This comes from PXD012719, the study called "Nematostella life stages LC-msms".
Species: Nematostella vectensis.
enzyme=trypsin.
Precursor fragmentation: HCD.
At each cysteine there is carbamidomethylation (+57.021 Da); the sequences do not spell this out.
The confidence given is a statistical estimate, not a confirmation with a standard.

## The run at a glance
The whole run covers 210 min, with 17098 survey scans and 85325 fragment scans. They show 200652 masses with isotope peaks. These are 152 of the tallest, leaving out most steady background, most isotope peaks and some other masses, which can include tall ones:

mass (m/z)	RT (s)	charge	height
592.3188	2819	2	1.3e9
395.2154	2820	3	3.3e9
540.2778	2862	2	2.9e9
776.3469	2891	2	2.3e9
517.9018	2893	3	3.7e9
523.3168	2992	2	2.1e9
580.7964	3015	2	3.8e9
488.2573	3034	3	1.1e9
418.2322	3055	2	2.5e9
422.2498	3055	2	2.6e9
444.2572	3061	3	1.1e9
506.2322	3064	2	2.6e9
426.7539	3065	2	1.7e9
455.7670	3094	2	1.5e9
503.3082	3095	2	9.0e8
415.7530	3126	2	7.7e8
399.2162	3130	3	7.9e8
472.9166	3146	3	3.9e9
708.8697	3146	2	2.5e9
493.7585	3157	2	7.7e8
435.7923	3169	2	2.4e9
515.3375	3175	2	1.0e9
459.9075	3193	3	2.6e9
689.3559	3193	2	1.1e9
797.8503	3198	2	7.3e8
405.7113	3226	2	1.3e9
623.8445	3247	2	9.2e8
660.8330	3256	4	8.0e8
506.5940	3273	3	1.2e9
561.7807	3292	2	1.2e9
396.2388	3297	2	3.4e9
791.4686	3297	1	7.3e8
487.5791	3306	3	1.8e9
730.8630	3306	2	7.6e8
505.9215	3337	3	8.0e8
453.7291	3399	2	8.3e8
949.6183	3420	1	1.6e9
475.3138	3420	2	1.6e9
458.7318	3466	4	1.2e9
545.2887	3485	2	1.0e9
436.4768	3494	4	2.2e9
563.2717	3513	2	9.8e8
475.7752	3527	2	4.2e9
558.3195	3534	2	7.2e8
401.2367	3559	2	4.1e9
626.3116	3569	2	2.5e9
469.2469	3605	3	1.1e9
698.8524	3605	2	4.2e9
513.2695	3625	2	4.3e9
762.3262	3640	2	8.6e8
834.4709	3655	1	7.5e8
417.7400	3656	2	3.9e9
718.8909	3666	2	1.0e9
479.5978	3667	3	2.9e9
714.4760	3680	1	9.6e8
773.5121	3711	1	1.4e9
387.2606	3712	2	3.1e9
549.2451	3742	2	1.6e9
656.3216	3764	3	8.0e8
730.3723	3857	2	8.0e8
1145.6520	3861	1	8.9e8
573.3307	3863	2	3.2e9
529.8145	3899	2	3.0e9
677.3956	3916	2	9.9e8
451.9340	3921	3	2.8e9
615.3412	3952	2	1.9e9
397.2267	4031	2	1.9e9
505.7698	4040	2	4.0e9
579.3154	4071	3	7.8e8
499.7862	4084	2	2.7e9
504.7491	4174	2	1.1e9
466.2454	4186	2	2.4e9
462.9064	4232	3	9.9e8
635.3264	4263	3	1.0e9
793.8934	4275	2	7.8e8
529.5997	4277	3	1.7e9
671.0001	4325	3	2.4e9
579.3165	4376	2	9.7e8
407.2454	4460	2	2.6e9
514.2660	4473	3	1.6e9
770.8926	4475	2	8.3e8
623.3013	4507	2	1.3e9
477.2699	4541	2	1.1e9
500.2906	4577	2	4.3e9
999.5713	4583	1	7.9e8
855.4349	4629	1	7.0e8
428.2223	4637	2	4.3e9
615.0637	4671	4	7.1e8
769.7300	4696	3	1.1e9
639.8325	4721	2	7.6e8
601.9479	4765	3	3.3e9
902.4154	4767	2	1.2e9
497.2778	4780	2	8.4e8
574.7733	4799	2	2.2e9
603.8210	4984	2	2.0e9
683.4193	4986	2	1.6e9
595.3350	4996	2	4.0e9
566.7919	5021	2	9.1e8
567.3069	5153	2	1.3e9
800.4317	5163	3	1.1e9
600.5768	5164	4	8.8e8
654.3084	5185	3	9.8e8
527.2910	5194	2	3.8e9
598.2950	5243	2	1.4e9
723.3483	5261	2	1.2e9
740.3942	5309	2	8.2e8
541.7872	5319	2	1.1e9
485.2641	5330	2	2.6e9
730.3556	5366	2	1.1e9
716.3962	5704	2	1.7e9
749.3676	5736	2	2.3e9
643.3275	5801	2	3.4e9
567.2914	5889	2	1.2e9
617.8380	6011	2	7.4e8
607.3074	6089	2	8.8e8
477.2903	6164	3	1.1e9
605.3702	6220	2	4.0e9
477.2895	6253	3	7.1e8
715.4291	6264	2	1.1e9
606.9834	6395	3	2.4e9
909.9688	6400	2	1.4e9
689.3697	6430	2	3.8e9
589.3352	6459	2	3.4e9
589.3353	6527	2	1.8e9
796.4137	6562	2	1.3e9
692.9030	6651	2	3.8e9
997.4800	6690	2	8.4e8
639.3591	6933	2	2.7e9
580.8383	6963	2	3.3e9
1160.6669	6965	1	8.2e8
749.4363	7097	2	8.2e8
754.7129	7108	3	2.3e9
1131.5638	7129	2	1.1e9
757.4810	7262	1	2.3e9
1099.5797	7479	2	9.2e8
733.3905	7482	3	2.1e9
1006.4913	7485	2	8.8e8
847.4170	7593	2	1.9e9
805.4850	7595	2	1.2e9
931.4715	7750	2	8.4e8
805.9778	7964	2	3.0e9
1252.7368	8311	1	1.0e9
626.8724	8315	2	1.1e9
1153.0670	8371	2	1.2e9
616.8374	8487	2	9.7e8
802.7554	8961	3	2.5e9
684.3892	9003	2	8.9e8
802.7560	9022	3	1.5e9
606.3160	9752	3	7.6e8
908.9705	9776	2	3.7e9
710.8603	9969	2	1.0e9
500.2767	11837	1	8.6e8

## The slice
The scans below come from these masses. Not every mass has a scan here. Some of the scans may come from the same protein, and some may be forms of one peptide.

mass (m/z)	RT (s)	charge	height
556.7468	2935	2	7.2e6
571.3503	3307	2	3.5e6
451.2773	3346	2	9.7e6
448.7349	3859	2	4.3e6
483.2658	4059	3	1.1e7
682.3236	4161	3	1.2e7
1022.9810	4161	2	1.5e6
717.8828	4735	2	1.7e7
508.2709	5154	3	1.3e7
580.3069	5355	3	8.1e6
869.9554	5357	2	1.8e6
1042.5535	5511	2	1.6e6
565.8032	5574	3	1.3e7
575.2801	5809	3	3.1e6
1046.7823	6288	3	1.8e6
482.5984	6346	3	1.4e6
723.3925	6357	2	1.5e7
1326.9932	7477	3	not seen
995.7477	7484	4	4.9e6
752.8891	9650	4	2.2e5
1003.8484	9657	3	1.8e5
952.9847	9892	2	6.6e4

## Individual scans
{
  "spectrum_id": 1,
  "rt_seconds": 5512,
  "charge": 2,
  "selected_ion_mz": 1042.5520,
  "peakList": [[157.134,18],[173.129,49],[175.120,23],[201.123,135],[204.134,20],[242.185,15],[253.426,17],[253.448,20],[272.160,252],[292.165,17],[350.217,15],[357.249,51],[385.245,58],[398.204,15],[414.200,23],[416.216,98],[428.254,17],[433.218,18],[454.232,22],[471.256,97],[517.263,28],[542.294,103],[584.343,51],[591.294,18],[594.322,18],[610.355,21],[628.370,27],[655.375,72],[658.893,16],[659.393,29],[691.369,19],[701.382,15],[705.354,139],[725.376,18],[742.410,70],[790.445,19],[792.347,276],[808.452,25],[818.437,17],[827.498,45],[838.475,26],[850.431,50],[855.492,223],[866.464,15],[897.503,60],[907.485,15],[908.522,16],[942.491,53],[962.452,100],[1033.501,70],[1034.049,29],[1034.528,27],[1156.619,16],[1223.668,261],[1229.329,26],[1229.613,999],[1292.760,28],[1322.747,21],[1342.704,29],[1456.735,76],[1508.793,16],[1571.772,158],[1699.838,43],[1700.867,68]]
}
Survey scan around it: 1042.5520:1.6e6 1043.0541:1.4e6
Ion assignments:
| m/z | ion |
|---|---|
| 175.120 | y1 |
| 433.218 | y4 |
| 792.347 | y7 |
| 962.452 | y9 |
| 1033.501 | y10 |
| 1229.613 | y12 |
| 1342.704 | y13 |
| 1456.735 | y14 |
| 1571.772 | y15 |
| 1699.838 | y16 |
| 850.431 | y16^2 |
| 942.491 | y18^2 |
| 201.123 | b2 |
| 272.160 | b3 |
| 385.245 | b4 |
| 628.370 | b6 |
| 742.410 | b7 |
| 855.492 | b8 |
| 1292.760 | b13 |
| 610.355 | b6-H2O |
| 725.376 | b7-NH3 |
| 838.475 | b8-NH3 |
| 173.129 | a2 |
| 357.249 | a4 |
| 827.498 | a8 |
| 1034.049 | prec-NH3^2 |
| 242.185 | internal-IK |
| 428.254 | internal-AIKD |
| 471.256 | internal-IKDN |
Peptide matches:
#1 TVAIKDNIPVAGIPMMNGSR (99%)
Protein: Amidase domain-containing protein (NEMVEDRAFT_v1g188563, A7SDJ7)

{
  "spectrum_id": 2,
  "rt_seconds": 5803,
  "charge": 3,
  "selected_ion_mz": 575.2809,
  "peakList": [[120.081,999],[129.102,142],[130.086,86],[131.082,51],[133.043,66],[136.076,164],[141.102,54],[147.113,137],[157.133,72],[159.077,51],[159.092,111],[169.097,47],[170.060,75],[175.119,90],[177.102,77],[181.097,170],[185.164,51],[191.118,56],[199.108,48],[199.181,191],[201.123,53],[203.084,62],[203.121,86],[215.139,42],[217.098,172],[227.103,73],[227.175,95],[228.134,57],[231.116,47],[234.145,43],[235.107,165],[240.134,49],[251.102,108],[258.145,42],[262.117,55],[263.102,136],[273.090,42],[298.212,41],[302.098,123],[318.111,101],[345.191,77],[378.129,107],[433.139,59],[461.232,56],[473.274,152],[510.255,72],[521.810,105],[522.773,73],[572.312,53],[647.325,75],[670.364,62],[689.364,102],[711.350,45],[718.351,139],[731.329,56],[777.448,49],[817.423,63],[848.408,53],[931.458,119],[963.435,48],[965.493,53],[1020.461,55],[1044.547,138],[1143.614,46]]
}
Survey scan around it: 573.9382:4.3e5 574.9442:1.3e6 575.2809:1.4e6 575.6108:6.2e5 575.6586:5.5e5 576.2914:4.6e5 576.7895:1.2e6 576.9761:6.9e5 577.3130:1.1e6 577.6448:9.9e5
Ion assignments:
| m/z | ion |
|---|---|
| 147.113 | y1 |
| 510.255 | y4 |
| 718.351 | y6 |
| 817.423 | y7 |
| 931.458 | y8 |
| 1044.547 | y9 |
| 522.773 | y9^2 |
| 1143.614 | y10 |
| 572.312 | y10^2 |
| 263.102 | b2 |
| 378.129 | b3 |
| 129.102 | y1-H2O |
| 130.086 | y1-NH3 |
| 258.145 | y2-H2O |
| 235.107 | a2 |
| 203.084 | internal-AM |
| 203.121 | internal-MV-CO |
| 228.134 | internal-LN |
| 231.116 | internal-MV |
| 302.098 | internal-DDA |
| 318.111 | internal-DAM |
| 433.139 | internal-DDAM |
| 120.081 | imm(F) |
| 136.076 | imm(Y) |
Peptide matches:
#1 FDDAMVLNVAHAYEK at M+1 (99%)
Protein: Amidase domain-containing protein (NEMVEDRAFT_v1g188563, A7SDJ7)

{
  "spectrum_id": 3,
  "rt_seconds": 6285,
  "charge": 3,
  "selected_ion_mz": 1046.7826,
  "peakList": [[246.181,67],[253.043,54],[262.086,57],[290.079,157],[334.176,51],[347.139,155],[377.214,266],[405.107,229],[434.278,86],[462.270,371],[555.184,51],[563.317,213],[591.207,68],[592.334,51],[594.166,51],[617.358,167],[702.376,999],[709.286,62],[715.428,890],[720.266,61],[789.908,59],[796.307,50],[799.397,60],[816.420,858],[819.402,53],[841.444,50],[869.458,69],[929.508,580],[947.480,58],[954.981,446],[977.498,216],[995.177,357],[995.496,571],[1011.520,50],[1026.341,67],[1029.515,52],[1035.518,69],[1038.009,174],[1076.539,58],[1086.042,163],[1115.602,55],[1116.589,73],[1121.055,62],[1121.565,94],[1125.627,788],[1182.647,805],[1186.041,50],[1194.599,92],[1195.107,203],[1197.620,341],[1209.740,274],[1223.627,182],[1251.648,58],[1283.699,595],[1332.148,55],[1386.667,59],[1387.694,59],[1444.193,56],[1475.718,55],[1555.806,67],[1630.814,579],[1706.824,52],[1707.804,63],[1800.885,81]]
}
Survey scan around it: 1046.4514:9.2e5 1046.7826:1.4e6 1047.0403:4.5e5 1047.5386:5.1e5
Ion assignments:
| m/z | ion |
|---|---|
| 377.214 | y3 |
| 702.376 | y6 |
| 816.420 | y7 |
| 929.508 | y8 |
| 1125.627 | y10 |
| 563.317 | y10^2 |
| 1182.647 | y11 |
| 1283.699 | y12 |
| 1555.806 | y15 |
| 347.139 | b3 |
| 591.207 | b5 |
| 799.397 | y7-NH3 |
| 720.266 | b6-H2O |
| 262.086 | internal-CE-CO |
| 290.079 | internal-CE |
| 405.107 | internal-CED |
Peptide matches:
#1 SVCEDFCCSGESYSNATGPVLNPLDTTR at M+2 (90%)
Protein: Amidase domain-containing protein (NEMVEDRAFT_v1g188563, A7SDJ7)

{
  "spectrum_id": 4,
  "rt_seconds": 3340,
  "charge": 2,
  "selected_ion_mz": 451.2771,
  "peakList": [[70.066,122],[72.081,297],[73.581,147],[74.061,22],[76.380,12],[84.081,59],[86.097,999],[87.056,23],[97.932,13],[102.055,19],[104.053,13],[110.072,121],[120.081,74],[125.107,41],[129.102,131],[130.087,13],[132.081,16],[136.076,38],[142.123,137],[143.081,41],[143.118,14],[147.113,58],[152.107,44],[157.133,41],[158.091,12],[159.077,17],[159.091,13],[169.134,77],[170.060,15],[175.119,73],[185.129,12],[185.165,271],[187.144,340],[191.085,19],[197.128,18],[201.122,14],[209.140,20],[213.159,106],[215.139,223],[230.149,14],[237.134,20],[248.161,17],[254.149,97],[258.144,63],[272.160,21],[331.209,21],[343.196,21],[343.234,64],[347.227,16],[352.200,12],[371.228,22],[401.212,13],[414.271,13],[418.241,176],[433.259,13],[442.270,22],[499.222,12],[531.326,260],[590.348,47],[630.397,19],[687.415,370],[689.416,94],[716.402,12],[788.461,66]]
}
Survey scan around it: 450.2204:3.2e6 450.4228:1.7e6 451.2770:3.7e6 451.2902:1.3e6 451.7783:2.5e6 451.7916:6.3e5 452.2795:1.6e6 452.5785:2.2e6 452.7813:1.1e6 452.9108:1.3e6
Ion assignments:
| m/z | ion |
|---|---|
| 175.119 | y1 |
| 331.209 | y3 |
| 418.241 | y4 |
| 531.326 | y5 |
| 630.397 | y6 |
| 687.415 | y7 |
| 788.461 | y8 |
| 215.139 | b2 |
| 272.160 | b3 |
| 371.228 | b4 |
| 158.091 | y1-NH3 |
| 401.212 | y4-NH3 |
| 197.128 | b2-H2O |
| 254.149 | b3-H2O |
| 187.144 | a2 |
| 343.234 | a4 |
| 442.270 | prec-H2O^2 |
| 159.077 | internal-TG |
| 185.165 | internal-VI-CO |
| 201.122 | internal-IS |
| 213.159 | internal-VI |
| 258.144 | internal-TGV |
| 72.081 | imm(V) |
| 74.061 | imm(T) |
| 86.097 | imm(L/I) |
Peptide matches:
#1 LTGVISGVR (99%)
Protein: Amidase domain-containing protein (NEMVEDRAFT_v1g188563, A7SDJ7)

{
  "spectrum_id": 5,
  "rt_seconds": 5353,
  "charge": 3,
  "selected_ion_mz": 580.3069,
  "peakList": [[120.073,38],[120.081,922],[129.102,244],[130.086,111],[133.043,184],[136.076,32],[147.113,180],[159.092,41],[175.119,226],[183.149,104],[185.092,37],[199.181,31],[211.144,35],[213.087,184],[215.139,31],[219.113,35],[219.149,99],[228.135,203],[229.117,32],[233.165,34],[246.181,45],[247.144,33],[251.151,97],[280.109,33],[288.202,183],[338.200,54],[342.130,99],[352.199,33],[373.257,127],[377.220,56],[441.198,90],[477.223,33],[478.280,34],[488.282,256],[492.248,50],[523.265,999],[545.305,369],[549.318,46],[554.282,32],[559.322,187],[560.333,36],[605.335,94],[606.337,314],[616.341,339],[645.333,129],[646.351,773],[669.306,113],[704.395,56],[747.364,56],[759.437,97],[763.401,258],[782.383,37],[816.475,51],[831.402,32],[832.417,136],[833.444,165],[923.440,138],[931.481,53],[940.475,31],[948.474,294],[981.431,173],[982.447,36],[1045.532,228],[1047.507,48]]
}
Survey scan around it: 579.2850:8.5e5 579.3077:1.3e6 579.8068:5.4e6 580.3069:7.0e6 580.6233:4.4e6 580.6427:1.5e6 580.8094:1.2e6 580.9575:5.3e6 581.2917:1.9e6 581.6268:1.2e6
Ion assignments:
| m/z | ion |
|---|---|
| 175.119 | y1 |
| 373.257 | y3 |
| 488.282 | y4 |
| 545.305 | y5 |
| 616.341 | y6 |
| 923.440 | y8 |
| 251.151 | b2 |
| 478.280 | b4 |
| 549.318 | b5 |
| 606.337 | b6 |
| 352.199 | b7^2 |
| 816.475 | b8 |
| 120.081 | imm(F) |
| 133.043 | imm(C(cam)) |
Peptide matches:
#1 LHNIAGPLCFAGDVVR (99%)
Protein: Orn/DAP/Arg decarboxylase 2 N-terminal domain-containing protein (NEMVEDRAFT_v1g237274, A7SHW6)

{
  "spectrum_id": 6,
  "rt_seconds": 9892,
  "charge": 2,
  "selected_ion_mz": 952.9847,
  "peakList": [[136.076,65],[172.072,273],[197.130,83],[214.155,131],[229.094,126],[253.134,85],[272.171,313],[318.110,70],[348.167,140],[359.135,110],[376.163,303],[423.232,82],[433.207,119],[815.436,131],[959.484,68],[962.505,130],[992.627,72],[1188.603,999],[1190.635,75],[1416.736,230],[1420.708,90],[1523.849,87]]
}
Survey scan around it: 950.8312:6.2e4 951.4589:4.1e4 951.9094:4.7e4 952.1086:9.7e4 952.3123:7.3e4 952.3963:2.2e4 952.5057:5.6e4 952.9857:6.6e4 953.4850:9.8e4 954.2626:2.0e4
Ion assignments:
| m/z | ion |
|---|---|
| 272.171 | y2 |
| 815.436 | y7 |
| 962.505 | y8 |
| 1188.603 | y10 |
| 1416.736 | y12 |
| 172.072 | b1 |
| 229.094 | b2 |
| 376.163 | b3 |
| 359.135 | b3-NH3 |
| 348.167 | a3 |
| 433.207 | internal-GFID |
Peptide matches:
#1 [Carbamyl]-QGFIDLPEFPFGLEPR (90%)
Protein: Hcy-binding domain-containing protein (NEMVEDRAFT_v1g236455, A7RLS1)

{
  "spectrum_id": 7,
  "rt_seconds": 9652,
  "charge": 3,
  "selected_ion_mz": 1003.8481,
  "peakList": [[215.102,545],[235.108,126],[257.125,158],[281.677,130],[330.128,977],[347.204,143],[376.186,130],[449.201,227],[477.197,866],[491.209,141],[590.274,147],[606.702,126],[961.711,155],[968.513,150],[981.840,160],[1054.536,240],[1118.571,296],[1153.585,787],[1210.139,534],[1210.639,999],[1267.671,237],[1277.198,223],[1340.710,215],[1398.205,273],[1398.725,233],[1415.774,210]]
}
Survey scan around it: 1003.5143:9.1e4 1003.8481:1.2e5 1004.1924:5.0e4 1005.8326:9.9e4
Ion assignments:
| m/z | ion |
|---|---|
| 1153.585 | y19^2 |
| 1210.139 | y20^2 |
| 215.102 | b2 |
| 330.128 | b3 |
| 477.197 | b4 |
| 590.274 | b5 |
| 449.201 | a4 |
| 376.186 | internal-DFI |
| 1210.639 | y20^2 isotope |
Peptide matches:
#1 DVDFIIAEYYEHVEEAVWAVELLKK at M+1 (60%)
Protein: Hcy-binding domain-containing protein (NEMVEDRAFT_v1g236455, A7RLS1), if the peptide is right

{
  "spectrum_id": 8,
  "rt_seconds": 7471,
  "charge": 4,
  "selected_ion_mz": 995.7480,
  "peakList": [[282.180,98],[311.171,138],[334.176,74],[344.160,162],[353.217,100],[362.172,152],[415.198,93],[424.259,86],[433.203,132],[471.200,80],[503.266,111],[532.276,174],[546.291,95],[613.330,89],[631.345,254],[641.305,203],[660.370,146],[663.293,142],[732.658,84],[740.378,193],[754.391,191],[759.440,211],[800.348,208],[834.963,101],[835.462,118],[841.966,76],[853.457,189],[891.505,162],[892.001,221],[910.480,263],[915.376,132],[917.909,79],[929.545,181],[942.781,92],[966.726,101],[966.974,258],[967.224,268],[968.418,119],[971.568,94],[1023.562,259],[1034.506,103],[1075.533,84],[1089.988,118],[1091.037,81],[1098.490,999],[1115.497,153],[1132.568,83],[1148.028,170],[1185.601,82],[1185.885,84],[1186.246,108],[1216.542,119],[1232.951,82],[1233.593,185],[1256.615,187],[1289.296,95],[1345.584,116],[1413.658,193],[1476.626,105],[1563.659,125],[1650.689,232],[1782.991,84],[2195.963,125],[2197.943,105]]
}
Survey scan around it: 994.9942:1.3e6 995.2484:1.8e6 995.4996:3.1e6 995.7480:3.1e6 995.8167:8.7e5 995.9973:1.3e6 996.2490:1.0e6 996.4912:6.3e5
Ion assignments:
| m/z | ion |
|---|---|
| 503.266 | y5 |
| 663.293 | y6 |
| 800.348 | y7 |
| 915.376 | y8 |
| 1115.497 | y10 |
| 1216.542 | y11 |
| 1345.584 | y12 |
| 1476.626 | y13 |
| 1563.659 | y14 |
| 1650.689 | y15 |
| 917.909 | y17^2 |
| 2195.963 | y20 |
| 1098.490 | y20^2 |
| 732.658 | y20^3 |
| 1148.028 | y21^2 |
| 1413.658 | y26^2 |
| 942.781 | y26^3 |
| 966.726 | y37^4 |
| 282.180 | b3 |
| 353.217 | b4 |
| 424.259 | b5 |
| 641.305 | b7 |
| 754.391 | b8 |
| 853.457 | b9 |
| 910.480 | b10 |
| 1023.562 | b11 |
| 841.966 | b17^2 |
| 891.505 | b18^2 |
| 311.171 | internal-PAAA |
| 334.176 | internal-YGL |
| 344.160 | internal-PTY-H2O |
| 362.172 | internal-PTY |
| 471.200 | internal-PAAAC |
| 532.276 | internal-PTYGL |
| 546.291 | internal-PYTAI |
| 631.345 | internal-PTYGLV |
| 892.001 | b18^2 isotope |
| 966.974 | y37^4 isotope |
| 967.224 | y37^4 2nd isotope |
Peptide matches:
#1 IPAAACGIVGLKPTYGLVPYTAISSMETSLDHCGPMAK at M+3 (99%)
Protein: Amidase domain-containing protein (NEMVEDRAFT_v1g188563, A7SDJ7)

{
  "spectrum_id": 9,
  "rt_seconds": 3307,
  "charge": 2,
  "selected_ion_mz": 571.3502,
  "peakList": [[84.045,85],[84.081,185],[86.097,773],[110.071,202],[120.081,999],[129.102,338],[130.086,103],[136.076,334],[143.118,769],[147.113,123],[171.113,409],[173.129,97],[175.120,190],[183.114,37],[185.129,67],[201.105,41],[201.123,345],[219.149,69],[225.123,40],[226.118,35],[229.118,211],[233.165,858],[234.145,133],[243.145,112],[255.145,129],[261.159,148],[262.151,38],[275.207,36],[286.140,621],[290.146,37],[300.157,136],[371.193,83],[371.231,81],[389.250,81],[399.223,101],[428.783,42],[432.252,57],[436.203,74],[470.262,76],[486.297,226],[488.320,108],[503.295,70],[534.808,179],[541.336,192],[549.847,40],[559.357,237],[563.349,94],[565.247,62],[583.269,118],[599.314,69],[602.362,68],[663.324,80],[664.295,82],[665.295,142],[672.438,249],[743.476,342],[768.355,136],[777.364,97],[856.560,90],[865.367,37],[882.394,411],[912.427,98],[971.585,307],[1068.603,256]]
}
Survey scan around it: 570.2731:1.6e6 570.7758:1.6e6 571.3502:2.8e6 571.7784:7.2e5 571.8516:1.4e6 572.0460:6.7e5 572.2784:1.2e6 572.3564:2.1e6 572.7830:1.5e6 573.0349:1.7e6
Ion assignments:
| m/z | ion |
|---|---|
| 147.113 | y1 |
| 275.207 | y2 |
| 389.250 | y3 |
| 488.320 | y4 |
| 559.357 | y5 |
| 672.438 | y6 |
| 743.476 | y7 |
| 856.560 | y8 |
| 428.783 | y8^2 |
| 971.585 | y9 |
| 486.297 | y9^2 |
| 171.113 | b2 |
| 286.140 | b3 |
| 399.223 | b4 |
| 470.262 | b5 |
| 129.102 | y1-H2O |
| 130.086 | y1-NH3 |
| 143.118 | a2 |
| 371.231 | a4 |
| 300.157 | internal-DLA |
| 84.081 | imm(K-NH3) |
| 86.097 | imm(L/I) |
Peptide matches:
#1 AVDLALAVNKK (99%)
Protein: Orn/DAP/Arg decarboxylase 2 N-terminal domain-containing protein (NEMVEDRAFT_v1g237274, A7SHW6)

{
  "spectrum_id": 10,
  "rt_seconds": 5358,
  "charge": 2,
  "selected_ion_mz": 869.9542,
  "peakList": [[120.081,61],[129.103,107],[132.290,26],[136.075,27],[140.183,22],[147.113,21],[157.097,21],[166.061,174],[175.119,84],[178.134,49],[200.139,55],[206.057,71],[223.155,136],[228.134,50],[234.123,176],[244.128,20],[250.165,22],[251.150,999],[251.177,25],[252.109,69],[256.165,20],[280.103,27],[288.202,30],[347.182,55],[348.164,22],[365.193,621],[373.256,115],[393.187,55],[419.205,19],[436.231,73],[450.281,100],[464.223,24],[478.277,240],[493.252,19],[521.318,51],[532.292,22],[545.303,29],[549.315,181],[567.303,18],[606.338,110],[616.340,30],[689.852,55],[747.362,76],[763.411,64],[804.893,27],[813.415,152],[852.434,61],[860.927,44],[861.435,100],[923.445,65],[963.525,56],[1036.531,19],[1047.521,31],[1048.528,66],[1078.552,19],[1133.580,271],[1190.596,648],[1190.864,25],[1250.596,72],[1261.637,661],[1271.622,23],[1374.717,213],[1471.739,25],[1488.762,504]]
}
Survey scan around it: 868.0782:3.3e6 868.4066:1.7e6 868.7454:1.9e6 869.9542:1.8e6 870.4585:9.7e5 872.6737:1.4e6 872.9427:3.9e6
Same neutral mass as scan 5, at another charge and at about the same time. Shared peaks include scan 5's b4, b5, b6, y1, y3, y5, y6 and y8.
Ion assignments:
| m/z | ion |
|---|---|
| 175.119 | y1 |
| 373.256 | y3 |
| 545.303 | y5 |
| 616.340 | y6 |
| 763.411 | y7 |
| 923.445 | y8 |
| 1036.531 | y9 |
| 1133.580 | y10 |
| 1190.596 | y11 |
| 1261.637 | y12 |
| 1374.717 | y13 |
| 1488.762 | y14 |
| 813.415 | y15^2 |
| 251.150 | b2 |
| 365.193 | b3 |
| 478.277 | b4 |
| 549.315 | b5 |
| 606.338 | b6 |
| 1471.739 | y14-NH3 |
| 804.893 | y15-NH3^2 |
| 347.182 | b3-H2O |
| 348.164 | b3-NH3 |
| 532.292 | b5-NH3 |
| 223.155 | a2 |
| 450.281 | a4 |
| 521.318 | a5 |
| 861.435 | prec-NH3^2 |
| 200.139 | internal-NI-CO |
| 228.134 | internal-NI |
| 252.109 | internal-HN |
| 436.231 | internal-HNIA |
| 120.081 | imm(F) |
Peptide matches:
#1 LHNIAGPLCFAGDVVR (99%)
Protein: Orn/DAP/Arg decarboxylase 2 N-terminal domain-containing protein (NEMVEDRAFT_v1g237274, A7SHW6)

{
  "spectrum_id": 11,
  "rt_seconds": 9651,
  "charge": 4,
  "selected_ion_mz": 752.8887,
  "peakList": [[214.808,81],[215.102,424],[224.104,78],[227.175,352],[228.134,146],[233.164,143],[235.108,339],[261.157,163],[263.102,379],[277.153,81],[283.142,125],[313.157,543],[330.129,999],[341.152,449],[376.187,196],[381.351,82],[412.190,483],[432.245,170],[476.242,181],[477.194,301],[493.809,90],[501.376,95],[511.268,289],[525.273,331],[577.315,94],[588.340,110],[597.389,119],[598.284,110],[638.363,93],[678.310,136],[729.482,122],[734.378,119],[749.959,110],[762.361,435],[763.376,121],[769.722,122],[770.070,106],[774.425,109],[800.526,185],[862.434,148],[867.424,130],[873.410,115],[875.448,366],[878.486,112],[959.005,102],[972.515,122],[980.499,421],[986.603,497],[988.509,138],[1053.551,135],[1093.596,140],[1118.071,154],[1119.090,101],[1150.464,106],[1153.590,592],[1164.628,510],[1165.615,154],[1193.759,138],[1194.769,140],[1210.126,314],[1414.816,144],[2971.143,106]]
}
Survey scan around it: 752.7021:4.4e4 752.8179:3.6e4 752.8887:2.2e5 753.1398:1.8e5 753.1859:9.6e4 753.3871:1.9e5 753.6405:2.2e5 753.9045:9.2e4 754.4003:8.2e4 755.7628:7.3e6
Ion assignments:
| m/z | ion |
|---|---|
| 501.376 | y4 |
| 729.482 | y6 |
| 800.526 | y7 |
| 986.603 | y8 |
| 493.809 | y8^2 |
| 1053.551 | y17^2 |
| 1118.071 | y18^2 |
| 1153.590 | y19^2 |
| 1210.126 | y20^2 |
| 215.102 | b2 |
| 330.129 | b3 |
| 477.194 | b4 |
| 376.187 | internal-DFI |
Peptide matches:
#1 DVDFIIAEYYEHVEEAVWAVELLKK (99%)
Protein: Hcy-binding domain-containing protein (NEMVEDRAFT_v1g236455, A7RLS1)

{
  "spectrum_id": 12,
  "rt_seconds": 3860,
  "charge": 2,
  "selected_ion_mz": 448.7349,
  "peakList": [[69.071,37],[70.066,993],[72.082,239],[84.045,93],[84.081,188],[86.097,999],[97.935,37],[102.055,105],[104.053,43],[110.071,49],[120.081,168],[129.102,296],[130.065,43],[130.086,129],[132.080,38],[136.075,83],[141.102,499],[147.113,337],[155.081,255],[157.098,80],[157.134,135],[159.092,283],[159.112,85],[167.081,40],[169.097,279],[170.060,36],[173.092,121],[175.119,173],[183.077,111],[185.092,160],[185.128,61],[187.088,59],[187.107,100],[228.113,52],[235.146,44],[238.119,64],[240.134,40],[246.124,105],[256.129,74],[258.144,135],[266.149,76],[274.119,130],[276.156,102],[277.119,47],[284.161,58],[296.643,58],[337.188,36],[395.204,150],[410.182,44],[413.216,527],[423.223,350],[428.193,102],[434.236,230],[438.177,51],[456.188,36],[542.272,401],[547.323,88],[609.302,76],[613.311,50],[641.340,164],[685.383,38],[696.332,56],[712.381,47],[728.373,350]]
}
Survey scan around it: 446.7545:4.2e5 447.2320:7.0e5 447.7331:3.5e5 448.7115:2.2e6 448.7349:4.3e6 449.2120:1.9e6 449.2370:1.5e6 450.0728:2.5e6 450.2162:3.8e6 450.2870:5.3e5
Ion assignments:
| m/z | ion |
|---|---|
| 175.119 | y1 |
| 395.204 | y3 |
| 542.272 | y4 |
| 641.340 | y5 |
| 728.373 | y6 |
| 413.216 | y7^2 |
| 169.097 | b2 |
| 256.129 | b3 |
| 238.119 | b3-H2O |
| 337.188 | b4-H2O |
| 141.102 | a2 |
| 157.098 | internal-PS-CO |
| 159.112 | internal-SV-CO |
| 167.081 | internal-PS-H2O |
| 185.092 | internal-PS |
| 187.107 | internal-SV |
| 266.149 | internal-PSV-H2O |
| 284.161 | internal-PSV |
| 70.066 | imm(P) |
| 72.082 | imm(V) |
| 120.081 | imm(F) |
| 136.075 | imm(Y) |
Peptide matches:
#1 APSVFGYR (99%)
Protein: Orn/DAP/Arg decarboxylase 2 N-terminal domain-containing protein (NEMVEDRAFT_v1g237274, A7SHW6)

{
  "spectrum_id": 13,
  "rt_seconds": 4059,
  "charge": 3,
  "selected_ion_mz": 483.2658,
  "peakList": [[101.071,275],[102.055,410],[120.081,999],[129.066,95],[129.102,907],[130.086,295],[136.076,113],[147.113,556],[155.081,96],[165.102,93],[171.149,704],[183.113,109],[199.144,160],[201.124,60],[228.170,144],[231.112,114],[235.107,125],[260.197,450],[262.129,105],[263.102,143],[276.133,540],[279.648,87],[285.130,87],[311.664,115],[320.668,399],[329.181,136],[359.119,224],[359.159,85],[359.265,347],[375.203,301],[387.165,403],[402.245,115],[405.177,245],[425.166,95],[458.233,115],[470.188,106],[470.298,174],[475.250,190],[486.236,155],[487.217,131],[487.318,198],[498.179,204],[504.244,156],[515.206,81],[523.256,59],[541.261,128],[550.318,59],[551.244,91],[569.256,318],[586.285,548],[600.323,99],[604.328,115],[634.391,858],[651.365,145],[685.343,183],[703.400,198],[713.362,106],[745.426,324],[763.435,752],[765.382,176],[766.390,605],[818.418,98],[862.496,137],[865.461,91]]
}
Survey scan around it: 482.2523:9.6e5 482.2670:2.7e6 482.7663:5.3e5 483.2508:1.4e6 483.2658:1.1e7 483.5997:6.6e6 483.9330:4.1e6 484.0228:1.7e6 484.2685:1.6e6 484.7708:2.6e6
Ion assignments:
| m/z | ion |
|---|---|
| 147.113 | y1 |
| 260.197 | y2 |
| 359.265 | y3 |
| 487.318 | y4 |
| 634.391 | y5 |
| 763.435 | y6 |
| 862.496 | y7 |
| 228.170 | b2 |
| 586.285 | b5 |
| 685.343 | b6 |
| 129.102 | y1-H2O |
| 130.086 | y1-NH3 |
| 470.298 | y4-NH3 |
| 745.426 | y6-H2O |
| 569.256 | b5-NH3 |
| 285.130 | b5-NH3^2 |
| 276.133 | internal-FQ |
| 359.119 | internal-DDQ |
| 375.203 | internal-FQV |
| 387.165 | internal-EFQ-H2O |
| 405.177 | internal-EFQ |
| 487.217 | internal-KDDQ |
| 504.244 | internal-QVEF |
| 101.071 | imm(Q) |
| 102.055 | imm(E) |
| 120.081 | imm(F) |
Peptide matches:
#1 VKDDQVEFQVLK (99%)
Protein: Orn/DAP/Arg decarboxylase 2 N-terminal domain-containing protein (NEMVEDRAFT_v1g237274, A7SHW6)

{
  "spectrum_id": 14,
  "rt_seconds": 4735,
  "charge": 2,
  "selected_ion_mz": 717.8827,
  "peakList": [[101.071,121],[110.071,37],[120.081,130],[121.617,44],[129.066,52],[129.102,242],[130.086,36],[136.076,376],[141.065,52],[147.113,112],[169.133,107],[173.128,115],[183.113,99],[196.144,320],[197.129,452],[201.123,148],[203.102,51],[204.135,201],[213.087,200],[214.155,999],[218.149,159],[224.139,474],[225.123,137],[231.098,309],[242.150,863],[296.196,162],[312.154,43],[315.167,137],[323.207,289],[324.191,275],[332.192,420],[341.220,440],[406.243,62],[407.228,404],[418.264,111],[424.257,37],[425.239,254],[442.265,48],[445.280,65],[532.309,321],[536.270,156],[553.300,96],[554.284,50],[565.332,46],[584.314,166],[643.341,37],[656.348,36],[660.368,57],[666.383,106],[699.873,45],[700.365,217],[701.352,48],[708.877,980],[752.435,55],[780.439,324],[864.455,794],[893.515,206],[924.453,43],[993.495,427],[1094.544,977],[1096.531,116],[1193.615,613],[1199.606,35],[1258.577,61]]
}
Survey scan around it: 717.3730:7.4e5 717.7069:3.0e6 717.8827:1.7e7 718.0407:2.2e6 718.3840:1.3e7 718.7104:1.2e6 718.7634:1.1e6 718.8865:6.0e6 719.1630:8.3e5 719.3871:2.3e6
Ion assignments:
| m/z | ion |
|---|---|
| 147.113 | y1 |
| 218.149 | y2 |
| 332.192 | y3 |
| 445.280 | y4 |
| 532.309 | y5 |
| 660.368 | y6 |
| 864.455 | y8 |
| 993.495 | y9 |
| 1094.544 | y10 |
| 1193.615 | y11 |
| 242.150 | b2 |
| 341.220 | b3 |
| 442.265 | b4 |
| 129.102 | y1-H2O |
| 130.086 | y1-NH3 |
| 201.123 | y2-NH3 |
| 315.167 | y3-NH3 |
| 643.341 | y6-NH3 |
| 224.139 | b2-H2O |
| 225.123 | b2-NH3 |
| 323.207 | b3-H2O |
| 324.191 | b3-NH3 |
| 424.257 | b4-H2O |
| 425.239 | b4-NH3 |
| 553.300 | b5-H2O |
| 554.284 | b5-NH3 |
| 700.365 | b6-H2O |
| 701.352 | b6-NH3 |
| 1199.606 | b11-H2O |
| 101.071 | a1 |
| 214.155 | a2 |
| 708.877 | prec-H2O^2 |
| 203.102 | internal-TE-CO |
| 213.087 | internal-TE-H2O |
| 231.098 | internal-TE |
| 120.081 | imm(F) |
Peptide matches:
#1 QLVTEFGQSLNAK (99%)
Protein: Orn/DAP/Arg decarboxylase 2 N-terminal domain-containing protein (NEMVEDRAFT_v1g237274, A7SHW6)

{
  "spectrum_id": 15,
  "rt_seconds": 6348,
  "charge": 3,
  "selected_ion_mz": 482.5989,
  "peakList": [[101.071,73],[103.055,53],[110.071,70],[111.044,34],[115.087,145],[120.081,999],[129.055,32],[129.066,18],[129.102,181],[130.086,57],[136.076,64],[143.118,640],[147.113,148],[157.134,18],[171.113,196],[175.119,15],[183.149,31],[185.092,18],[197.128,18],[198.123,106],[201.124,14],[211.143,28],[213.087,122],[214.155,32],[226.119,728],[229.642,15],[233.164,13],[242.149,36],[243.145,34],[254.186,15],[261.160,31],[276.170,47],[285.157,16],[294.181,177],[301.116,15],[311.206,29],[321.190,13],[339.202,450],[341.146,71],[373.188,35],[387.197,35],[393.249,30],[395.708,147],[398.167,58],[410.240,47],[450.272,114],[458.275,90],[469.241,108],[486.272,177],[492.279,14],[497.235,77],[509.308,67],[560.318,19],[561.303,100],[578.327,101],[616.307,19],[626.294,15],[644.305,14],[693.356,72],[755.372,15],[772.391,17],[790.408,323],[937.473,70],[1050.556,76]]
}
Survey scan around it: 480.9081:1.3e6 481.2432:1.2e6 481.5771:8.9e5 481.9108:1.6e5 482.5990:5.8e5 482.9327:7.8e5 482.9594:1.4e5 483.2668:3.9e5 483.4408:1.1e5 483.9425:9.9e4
Ion assignments:
| m/z | ion |
|---|---|
| 147.113 | y1 |
| 294.181 | y2 |
| 393.249 | y3 |
| 197.128 | y3^2 |
| 450.272 | y4 |
| 578.327 | y5 |
| 693.356 | y6 |
| 790.408 | y7 |
| 395.708 | y7^2 |
| 937.473 | y8 |
| 469.241 | y8^2 |
| 1050.556 | y9 |
| 171.113 | b2 |
| 509.308 | b5 |
| 129.102 | y1-H2O |
| 130.086 | y1-NH3 |
| 276.170 | y2-H2O |
| 561.303 | y5-NH3 |
| 772.391 | y7-H2O |
| 387.197 | y7-NH3^2 |
| 492.279 | b5-NH3 |
| 143.118 | a2 |
| 185.092 | internal-PD-CO |
| 198.123 | internal-PQ-CO |
| 213.087 | internal-PD |
| 214.155 | internal-QL-CO |
| 226.119 | internal-PQ |
| 233.164 | internal-LF-CO |
| 242.149 | internal-QL |
| 261.160 | internal-LF |
| 285.157 | internal-QGV |
| 301.116 | internal-DQG |
| 339.202 | internal-PQL |
| 341.146 | internal-PDQ |
| 398.167 | internal-PDQG |
| 486.272 | internal-PQLF |
| 497.235 | internal-PDQGV |
| 644.305 | internal-PDQGVF |
| 101.071 | imm(Q) |
| 120.081 | imm(F) |
Peptide matches:
#1 AVPQLFPDQGVFK (99%)
Protein: Orn/DAP/Arg decarboxylase 2 N-terminal domain-containing protein (NEMVEDRAFT_v1g237274, A7SHW6)

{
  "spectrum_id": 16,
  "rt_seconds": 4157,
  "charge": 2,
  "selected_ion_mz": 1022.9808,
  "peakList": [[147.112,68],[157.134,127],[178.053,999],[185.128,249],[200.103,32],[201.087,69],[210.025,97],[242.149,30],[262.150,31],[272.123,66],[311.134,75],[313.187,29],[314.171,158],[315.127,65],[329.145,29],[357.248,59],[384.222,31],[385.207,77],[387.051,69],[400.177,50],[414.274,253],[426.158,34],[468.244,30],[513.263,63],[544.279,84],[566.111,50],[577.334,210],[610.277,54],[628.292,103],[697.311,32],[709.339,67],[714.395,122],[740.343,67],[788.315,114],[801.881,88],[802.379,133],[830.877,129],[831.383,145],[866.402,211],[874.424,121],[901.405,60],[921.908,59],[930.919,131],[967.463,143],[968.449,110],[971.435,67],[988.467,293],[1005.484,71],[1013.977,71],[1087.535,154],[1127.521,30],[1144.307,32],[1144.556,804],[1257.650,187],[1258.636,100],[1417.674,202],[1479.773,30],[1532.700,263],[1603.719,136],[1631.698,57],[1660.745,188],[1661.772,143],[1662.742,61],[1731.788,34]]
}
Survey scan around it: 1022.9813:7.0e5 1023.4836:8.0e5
Ion assignments:
| m/z | ion |
|---|---|
| 147.112 | y1 |
| 357.248 | y3 |
| 414.274 | y4 |
| 577.334 | y5 |
| 714.395 | y6 |
| 874.424 | y7 |
| 988.467 | y8 |
| 1087.535 | y9 |
| 544.279 | y9^2 |
| 1144.556 | y10 |
| 1257.650 | y11 |
| 1417.674 | y12 |
| 709.339 | y12^2 |
| 1532.700 | y13 |
| 1603.719 | y14 |
| 802.379 | y14^2 |
| 1660.745 | y15 |
| 830.877 | y15^2 |
| 1731.788 | y16 |
| 866.402 | y16^2 |
| 930.919 | y17^2 |
| 185.128 | b2 |
| 314.171 | b3 |
| 385.207 | b4 |
| 513.263 | b6 |
| 628.292 | b7 |
| 788.315 | b8 |
| 901.405 | b9 |
| 1631.698 | b15 |
| 971.435 | y8-NH3 |
| 1127.521 | y10-NH3 |
| 921.908 | y17-H2O^2 |
| 610.277 | b7-H2O |
| 157.134 | a2 |
| 1013.977 | prec-H2O^2 |
| 200.103 | internal-AGA |
| 201.087 | internal-AE |
| 272.123 | internal-AEA |
| 315.127 | internal-AGAD |
| 329.145 | internal-AEAG |
| 384.222 | internal-IGVN |
| 831.383 | y15^2 isotope |
Peptide matches:
#1 LAEAGADCIGVNCHYGPIK (99%)
Protein: Hcy-binding domain-containing protein (NEMVEDRAFT_v1g236455, A7RLS1)

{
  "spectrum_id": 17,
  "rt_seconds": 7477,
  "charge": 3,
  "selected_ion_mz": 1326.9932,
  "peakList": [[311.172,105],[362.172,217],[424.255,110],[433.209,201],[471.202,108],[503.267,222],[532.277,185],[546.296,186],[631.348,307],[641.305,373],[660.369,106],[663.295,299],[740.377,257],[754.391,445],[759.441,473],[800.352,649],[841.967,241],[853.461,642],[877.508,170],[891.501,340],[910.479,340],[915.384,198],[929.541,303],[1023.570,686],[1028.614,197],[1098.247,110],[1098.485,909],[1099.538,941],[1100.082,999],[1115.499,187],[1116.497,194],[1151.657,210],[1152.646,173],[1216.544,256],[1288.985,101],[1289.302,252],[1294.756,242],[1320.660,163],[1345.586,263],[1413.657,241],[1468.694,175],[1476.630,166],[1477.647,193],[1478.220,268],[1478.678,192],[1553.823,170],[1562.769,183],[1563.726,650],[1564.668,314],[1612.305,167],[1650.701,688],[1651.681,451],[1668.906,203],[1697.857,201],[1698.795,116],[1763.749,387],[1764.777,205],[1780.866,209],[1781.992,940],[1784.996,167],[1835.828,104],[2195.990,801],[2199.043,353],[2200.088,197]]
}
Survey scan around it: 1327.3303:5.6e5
Ion assignments:
| m/z | ion |
|---|---|
| 503.267 | y5 |
| 663.295 | y6 |
| 800.352 | y7 |
| 915.384 | y8 |
| 1115.499 | y10 |
| 1216.544 | y11 |
| 1345.586 | y12 |
| 1476.630 | y13 |
| 1650.701 | y15 |
| 1763.749 | y16 |
| 2195.990 | y20 |
| 1098.485 | y20^2 |
| 1413.657 | y26^2 |
| 1562.769 | y29^2 |
| 1612.305 | y30^2 |
| 424.255 | b5 |
| 641.305 | b7 |
| 754.391 | b8 |
| 853.461 | b9 |
| 910.479 | b10 |
| 1023.570 | b11 |
| 1151.657 | b12 |
| 841.967 | b17^2 |
| 1781.992 | b18 |
| 891.501 | b18^2 |
| 1468.694 | y27-H2O^2 |
| 1320.660 | prec-NH3^3 |
| 311.172 | internal-PAAA |
| 362.172 | internal-PTY |
| 433.209 | internal-PYTA |
| 471.202 | internal-PAAAC |
| 532.277 | internal-PTYGL |
| 546.296 | internal-PYTAI |
| 631.348 | internal-PTYGLV |
| 1116.497 | y10 isotope |
Peptide matches:
#1 IPAAACGIVGLKPTYGLVPYTAISSMETSLDHCGPMAK at M+2 (99%)
Protein: Amidase domain-containing protein (NEMVEDRAFT_v1g188563, A7SDJ7)

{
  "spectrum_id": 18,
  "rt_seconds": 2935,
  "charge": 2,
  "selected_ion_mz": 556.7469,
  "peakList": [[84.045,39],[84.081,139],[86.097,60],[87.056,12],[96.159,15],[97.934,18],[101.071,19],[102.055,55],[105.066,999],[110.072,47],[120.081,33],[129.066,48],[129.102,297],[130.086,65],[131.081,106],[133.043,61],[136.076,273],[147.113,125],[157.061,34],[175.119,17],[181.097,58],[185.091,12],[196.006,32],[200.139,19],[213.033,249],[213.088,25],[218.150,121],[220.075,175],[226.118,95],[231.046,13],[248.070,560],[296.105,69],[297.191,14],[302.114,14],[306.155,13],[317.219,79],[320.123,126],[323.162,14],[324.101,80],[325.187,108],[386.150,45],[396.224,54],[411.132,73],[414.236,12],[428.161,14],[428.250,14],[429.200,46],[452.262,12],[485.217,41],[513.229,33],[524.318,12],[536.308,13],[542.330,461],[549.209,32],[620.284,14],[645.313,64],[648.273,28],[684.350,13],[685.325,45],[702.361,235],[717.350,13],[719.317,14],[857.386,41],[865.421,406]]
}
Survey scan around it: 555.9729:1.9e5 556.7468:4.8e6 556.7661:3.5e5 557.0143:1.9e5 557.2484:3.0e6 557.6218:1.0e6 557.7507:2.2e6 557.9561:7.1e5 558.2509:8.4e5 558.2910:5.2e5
Ion assignments:
| m/z | ion |
|---|---|
| 147.113 | y1 |
| 218.150 | y2 |
| 317.219 | y3 |
| 542.330 | y5 |
| 702.361 | y6 |
| 865.421 | y7 |
| 513.229 | y8^2 |
| 248.070 | b2 |
| 411.132 | b3 |
| 129.102 | y1-H2O |
| 130.086 | y1-NH3 |
| 200.139 | y2-H2O |
| 428.250 | y4-NH3 |
| 685.325 | y6-NH3 |
| 220.075 | a2 |
| 226.118 | internal-PQ |
| 296.105 | internal-CY-CO |
| 324.101 | internal-CY |
| 325.187 | internal-PQV |
| 386.150 | internal-CPQ |
| 396.224 | internal-PQVA |
| 485.217 | internal-CPQV |
| 549.209 | internal-YCPQ |
| 84.045 | imm(Q-NH3) |
| 84.081 | imm(K-NH3) |
| 101.071 | imm(Q) |
| 133.043 | imm(C(cam)) |
| 136.076 | imm(Y) |
Peptide matches:
#1 SCYCPQVAK (99%)
Protein: Orn/DAP/Arg decarboxylase 2 N-terminal domain-containing protein (NEMVEDRAFT_v1g237274, A7SHW6)

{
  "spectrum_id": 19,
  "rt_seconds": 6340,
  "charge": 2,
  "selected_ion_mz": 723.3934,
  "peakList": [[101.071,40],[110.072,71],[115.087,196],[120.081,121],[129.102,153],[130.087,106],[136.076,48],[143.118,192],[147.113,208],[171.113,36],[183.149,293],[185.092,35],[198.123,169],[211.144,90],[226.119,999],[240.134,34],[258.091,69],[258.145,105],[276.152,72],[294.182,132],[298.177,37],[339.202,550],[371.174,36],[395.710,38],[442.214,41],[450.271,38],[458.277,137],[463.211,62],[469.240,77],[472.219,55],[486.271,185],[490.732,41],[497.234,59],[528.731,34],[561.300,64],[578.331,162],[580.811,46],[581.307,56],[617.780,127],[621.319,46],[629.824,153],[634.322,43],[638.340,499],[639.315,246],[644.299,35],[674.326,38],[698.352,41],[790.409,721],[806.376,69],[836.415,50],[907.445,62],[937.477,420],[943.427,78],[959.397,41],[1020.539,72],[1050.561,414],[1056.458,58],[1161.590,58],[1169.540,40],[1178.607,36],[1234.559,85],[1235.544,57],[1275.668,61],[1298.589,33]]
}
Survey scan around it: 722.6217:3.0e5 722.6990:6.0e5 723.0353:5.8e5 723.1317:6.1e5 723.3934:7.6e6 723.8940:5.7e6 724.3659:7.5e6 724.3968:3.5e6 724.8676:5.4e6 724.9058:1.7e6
The same neutral mass as scan 15, in a different charge state and at about the same time. Recurring here: that scan's y2, y4, y5, y7, y7^2, y8, y8^2 and y9.
Ion assignments:
| m/z | ion |
|---|---|
| 147.113 | y1 |
| 294.182 | y2 |
| 450.271 | y4 |
| 578.331 | y5 |
| 790.409 | y7 |
| 395.710 | y7^2 |
| 937.477 | y8 |
| 469.240 | y8^2 |
| 1050.561 | y9 |
| 1275.668 | y11 |
| 638.340 | y11^2 |
| 171.113 | b2 |
| 129.102 | y1-H2O |
| 130.087 | y1-NH3 |
| 561.300 | y5-NH3 |
| 1161.590 | y10-NH3 |
| 580.811 | y10-H2O^2 |
| 629.824 | y11-NH3^2 |
| 143.118 | a2 |
| 198.123 | internal-PQ-CO |
| 226.119 | internal-PQ |
| 339.202 | internal-PQL |
| 486.271 | internal-PQLF |
| 497.234 | internal-PDQGV |
| 698.352 | internal-PQLFPD |
| 101.071 | imm(Q) |
| 120.081 | imm(F) |
| 581.307 | y10-H2O^2 isotope |
Peptide matches:
#1 AVPQLFPDQGVFK (99%)
Protein: Orn/DAP/Arg decarboxylase 2 N-terminal domain-containing protein (NEMVEDRAFT_v1g237274, A7SHW6)

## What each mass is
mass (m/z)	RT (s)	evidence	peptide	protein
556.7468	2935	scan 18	SCYCPQVAK	Orn/DAP/Arg decarboxylase 2 N-terminal domain-containing protein (A7SHW6)
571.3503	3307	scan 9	AVDLALAVNKK	Orn/DAP/Arg decarboxylase 2 N-terminal domain-containing protein (A7SHW6)
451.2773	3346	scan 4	LTGVISGVR	Amidase domain-containing protein (A7SDJ7)
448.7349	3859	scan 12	APSVFGYR	Orn/DAP/Arg decarboxylase 2 N-terminal domain-containing protein (A7SHW6)
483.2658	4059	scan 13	VKDDQVEFQVLK	Orn/DAP/Arg decarboxylase 2 N-terminal domain-containing protein (A7SHW6)
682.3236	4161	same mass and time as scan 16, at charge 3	LAEAGADCIGVNCHYGPIK	Hcy-binding domain-containing protein (A7RLS1)
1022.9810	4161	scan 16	LAEAGADCIGVNCHYGPIK	Hcy-binding domain-containing protein (A7RLS1)
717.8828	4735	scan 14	QLVTEFGQSLNAK	Orn/DAP/Arg decarboxylase 2 N-terminal domain-containing protein (A7SHW6)
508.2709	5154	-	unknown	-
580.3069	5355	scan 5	LHNIAGPLCFAGDVVR	Orn/DAP/Arg decarboxylase 2 N-terminal domain-containing protein (A7SHW6)
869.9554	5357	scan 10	LHNIAGPLCFAGDVVR	Orn/DAP/Arg decarboxylase 2 N-terminal domain-containing protein (A7SHW6)
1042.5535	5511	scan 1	TVAIKDNIPVAGIPMMNGSR	Amidase domain-containing protein (A7SDJ7)
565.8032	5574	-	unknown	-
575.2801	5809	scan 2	FDDAMVLNVAHAYEK at M+1	Amidase domain-containing protein (A7SDJ7)
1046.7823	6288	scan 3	SVCEDFCCSGESYSNATGPVLNPLDTTR at M+2	Amidase domain-containing protein (A7SDJ7)
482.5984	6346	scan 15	AVPQLFPDQGVFK	Orn/DAP/Arg decarboxylase 2 N-terminal domain-containing protein (A7SHW6)
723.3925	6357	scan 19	AVPQLFPDQGVFK	Orn/DAP/Arg decarboxylase 2 N-terminal domain-containing protein (A7SHW6)
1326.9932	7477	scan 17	IPAAACGIVGLKPTYGLVPYTAISSMETSLDHCGPMAK at M+2	Amidase domain-containing protein (A7SDJ7)
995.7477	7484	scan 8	IPAAACGIVGLKPTYGLVPYTAISSMETSLDHCGPMAK at M+3	Amidase domain-containing protein (A7SDJ7)
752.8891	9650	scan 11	DVDFIIAEYYEHVEEAVWAVELLKK	Hcy-binding domain-containing protein (A7RLS1)
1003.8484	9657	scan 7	DVDFIIAEYYEHVEEAVWAVELLKK at M+1 (uncertain)	Hcy-binding domain-containing protein (A7RLS1), if the peptide is right
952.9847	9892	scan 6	[Carbamyl]-QGFIDLPEFPFGLEPR	Hcy-binding domain-containing protein (A7RLS1)

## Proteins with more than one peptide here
- Scans 1, 2, 3, 4, 8 and 17: 5 peptides of Amidase domain-containing protein (NEMVEDRAFT_v1g188563, A7SDJ7). These scans cover residues 115-134, 162-189, 221-258, 296-304 and 455-469 of its 476 residues.
- Scans 5, 9, 10, 12, 13, 14, 15, 18 and 19: 7 peptides of Orn/DAP/Arg decarboxylase 2 N-terminal domain-containing protein (NEMVEDRAFT_v1g237274, A7SHW6). These scans cover residues 223-233, 271-296, 330-338, 359-374 and 409-428 of its 446 residues.
- Scans 6, 11 and 16: 3 peptides of Hcy-binding domain-containing protein (NEMVEDRAFT_v1g236455, A7RLS1). These scans cover residues 146-170, 199-217 and 253-268 of its 398 residues. Scan 7 may belong here too.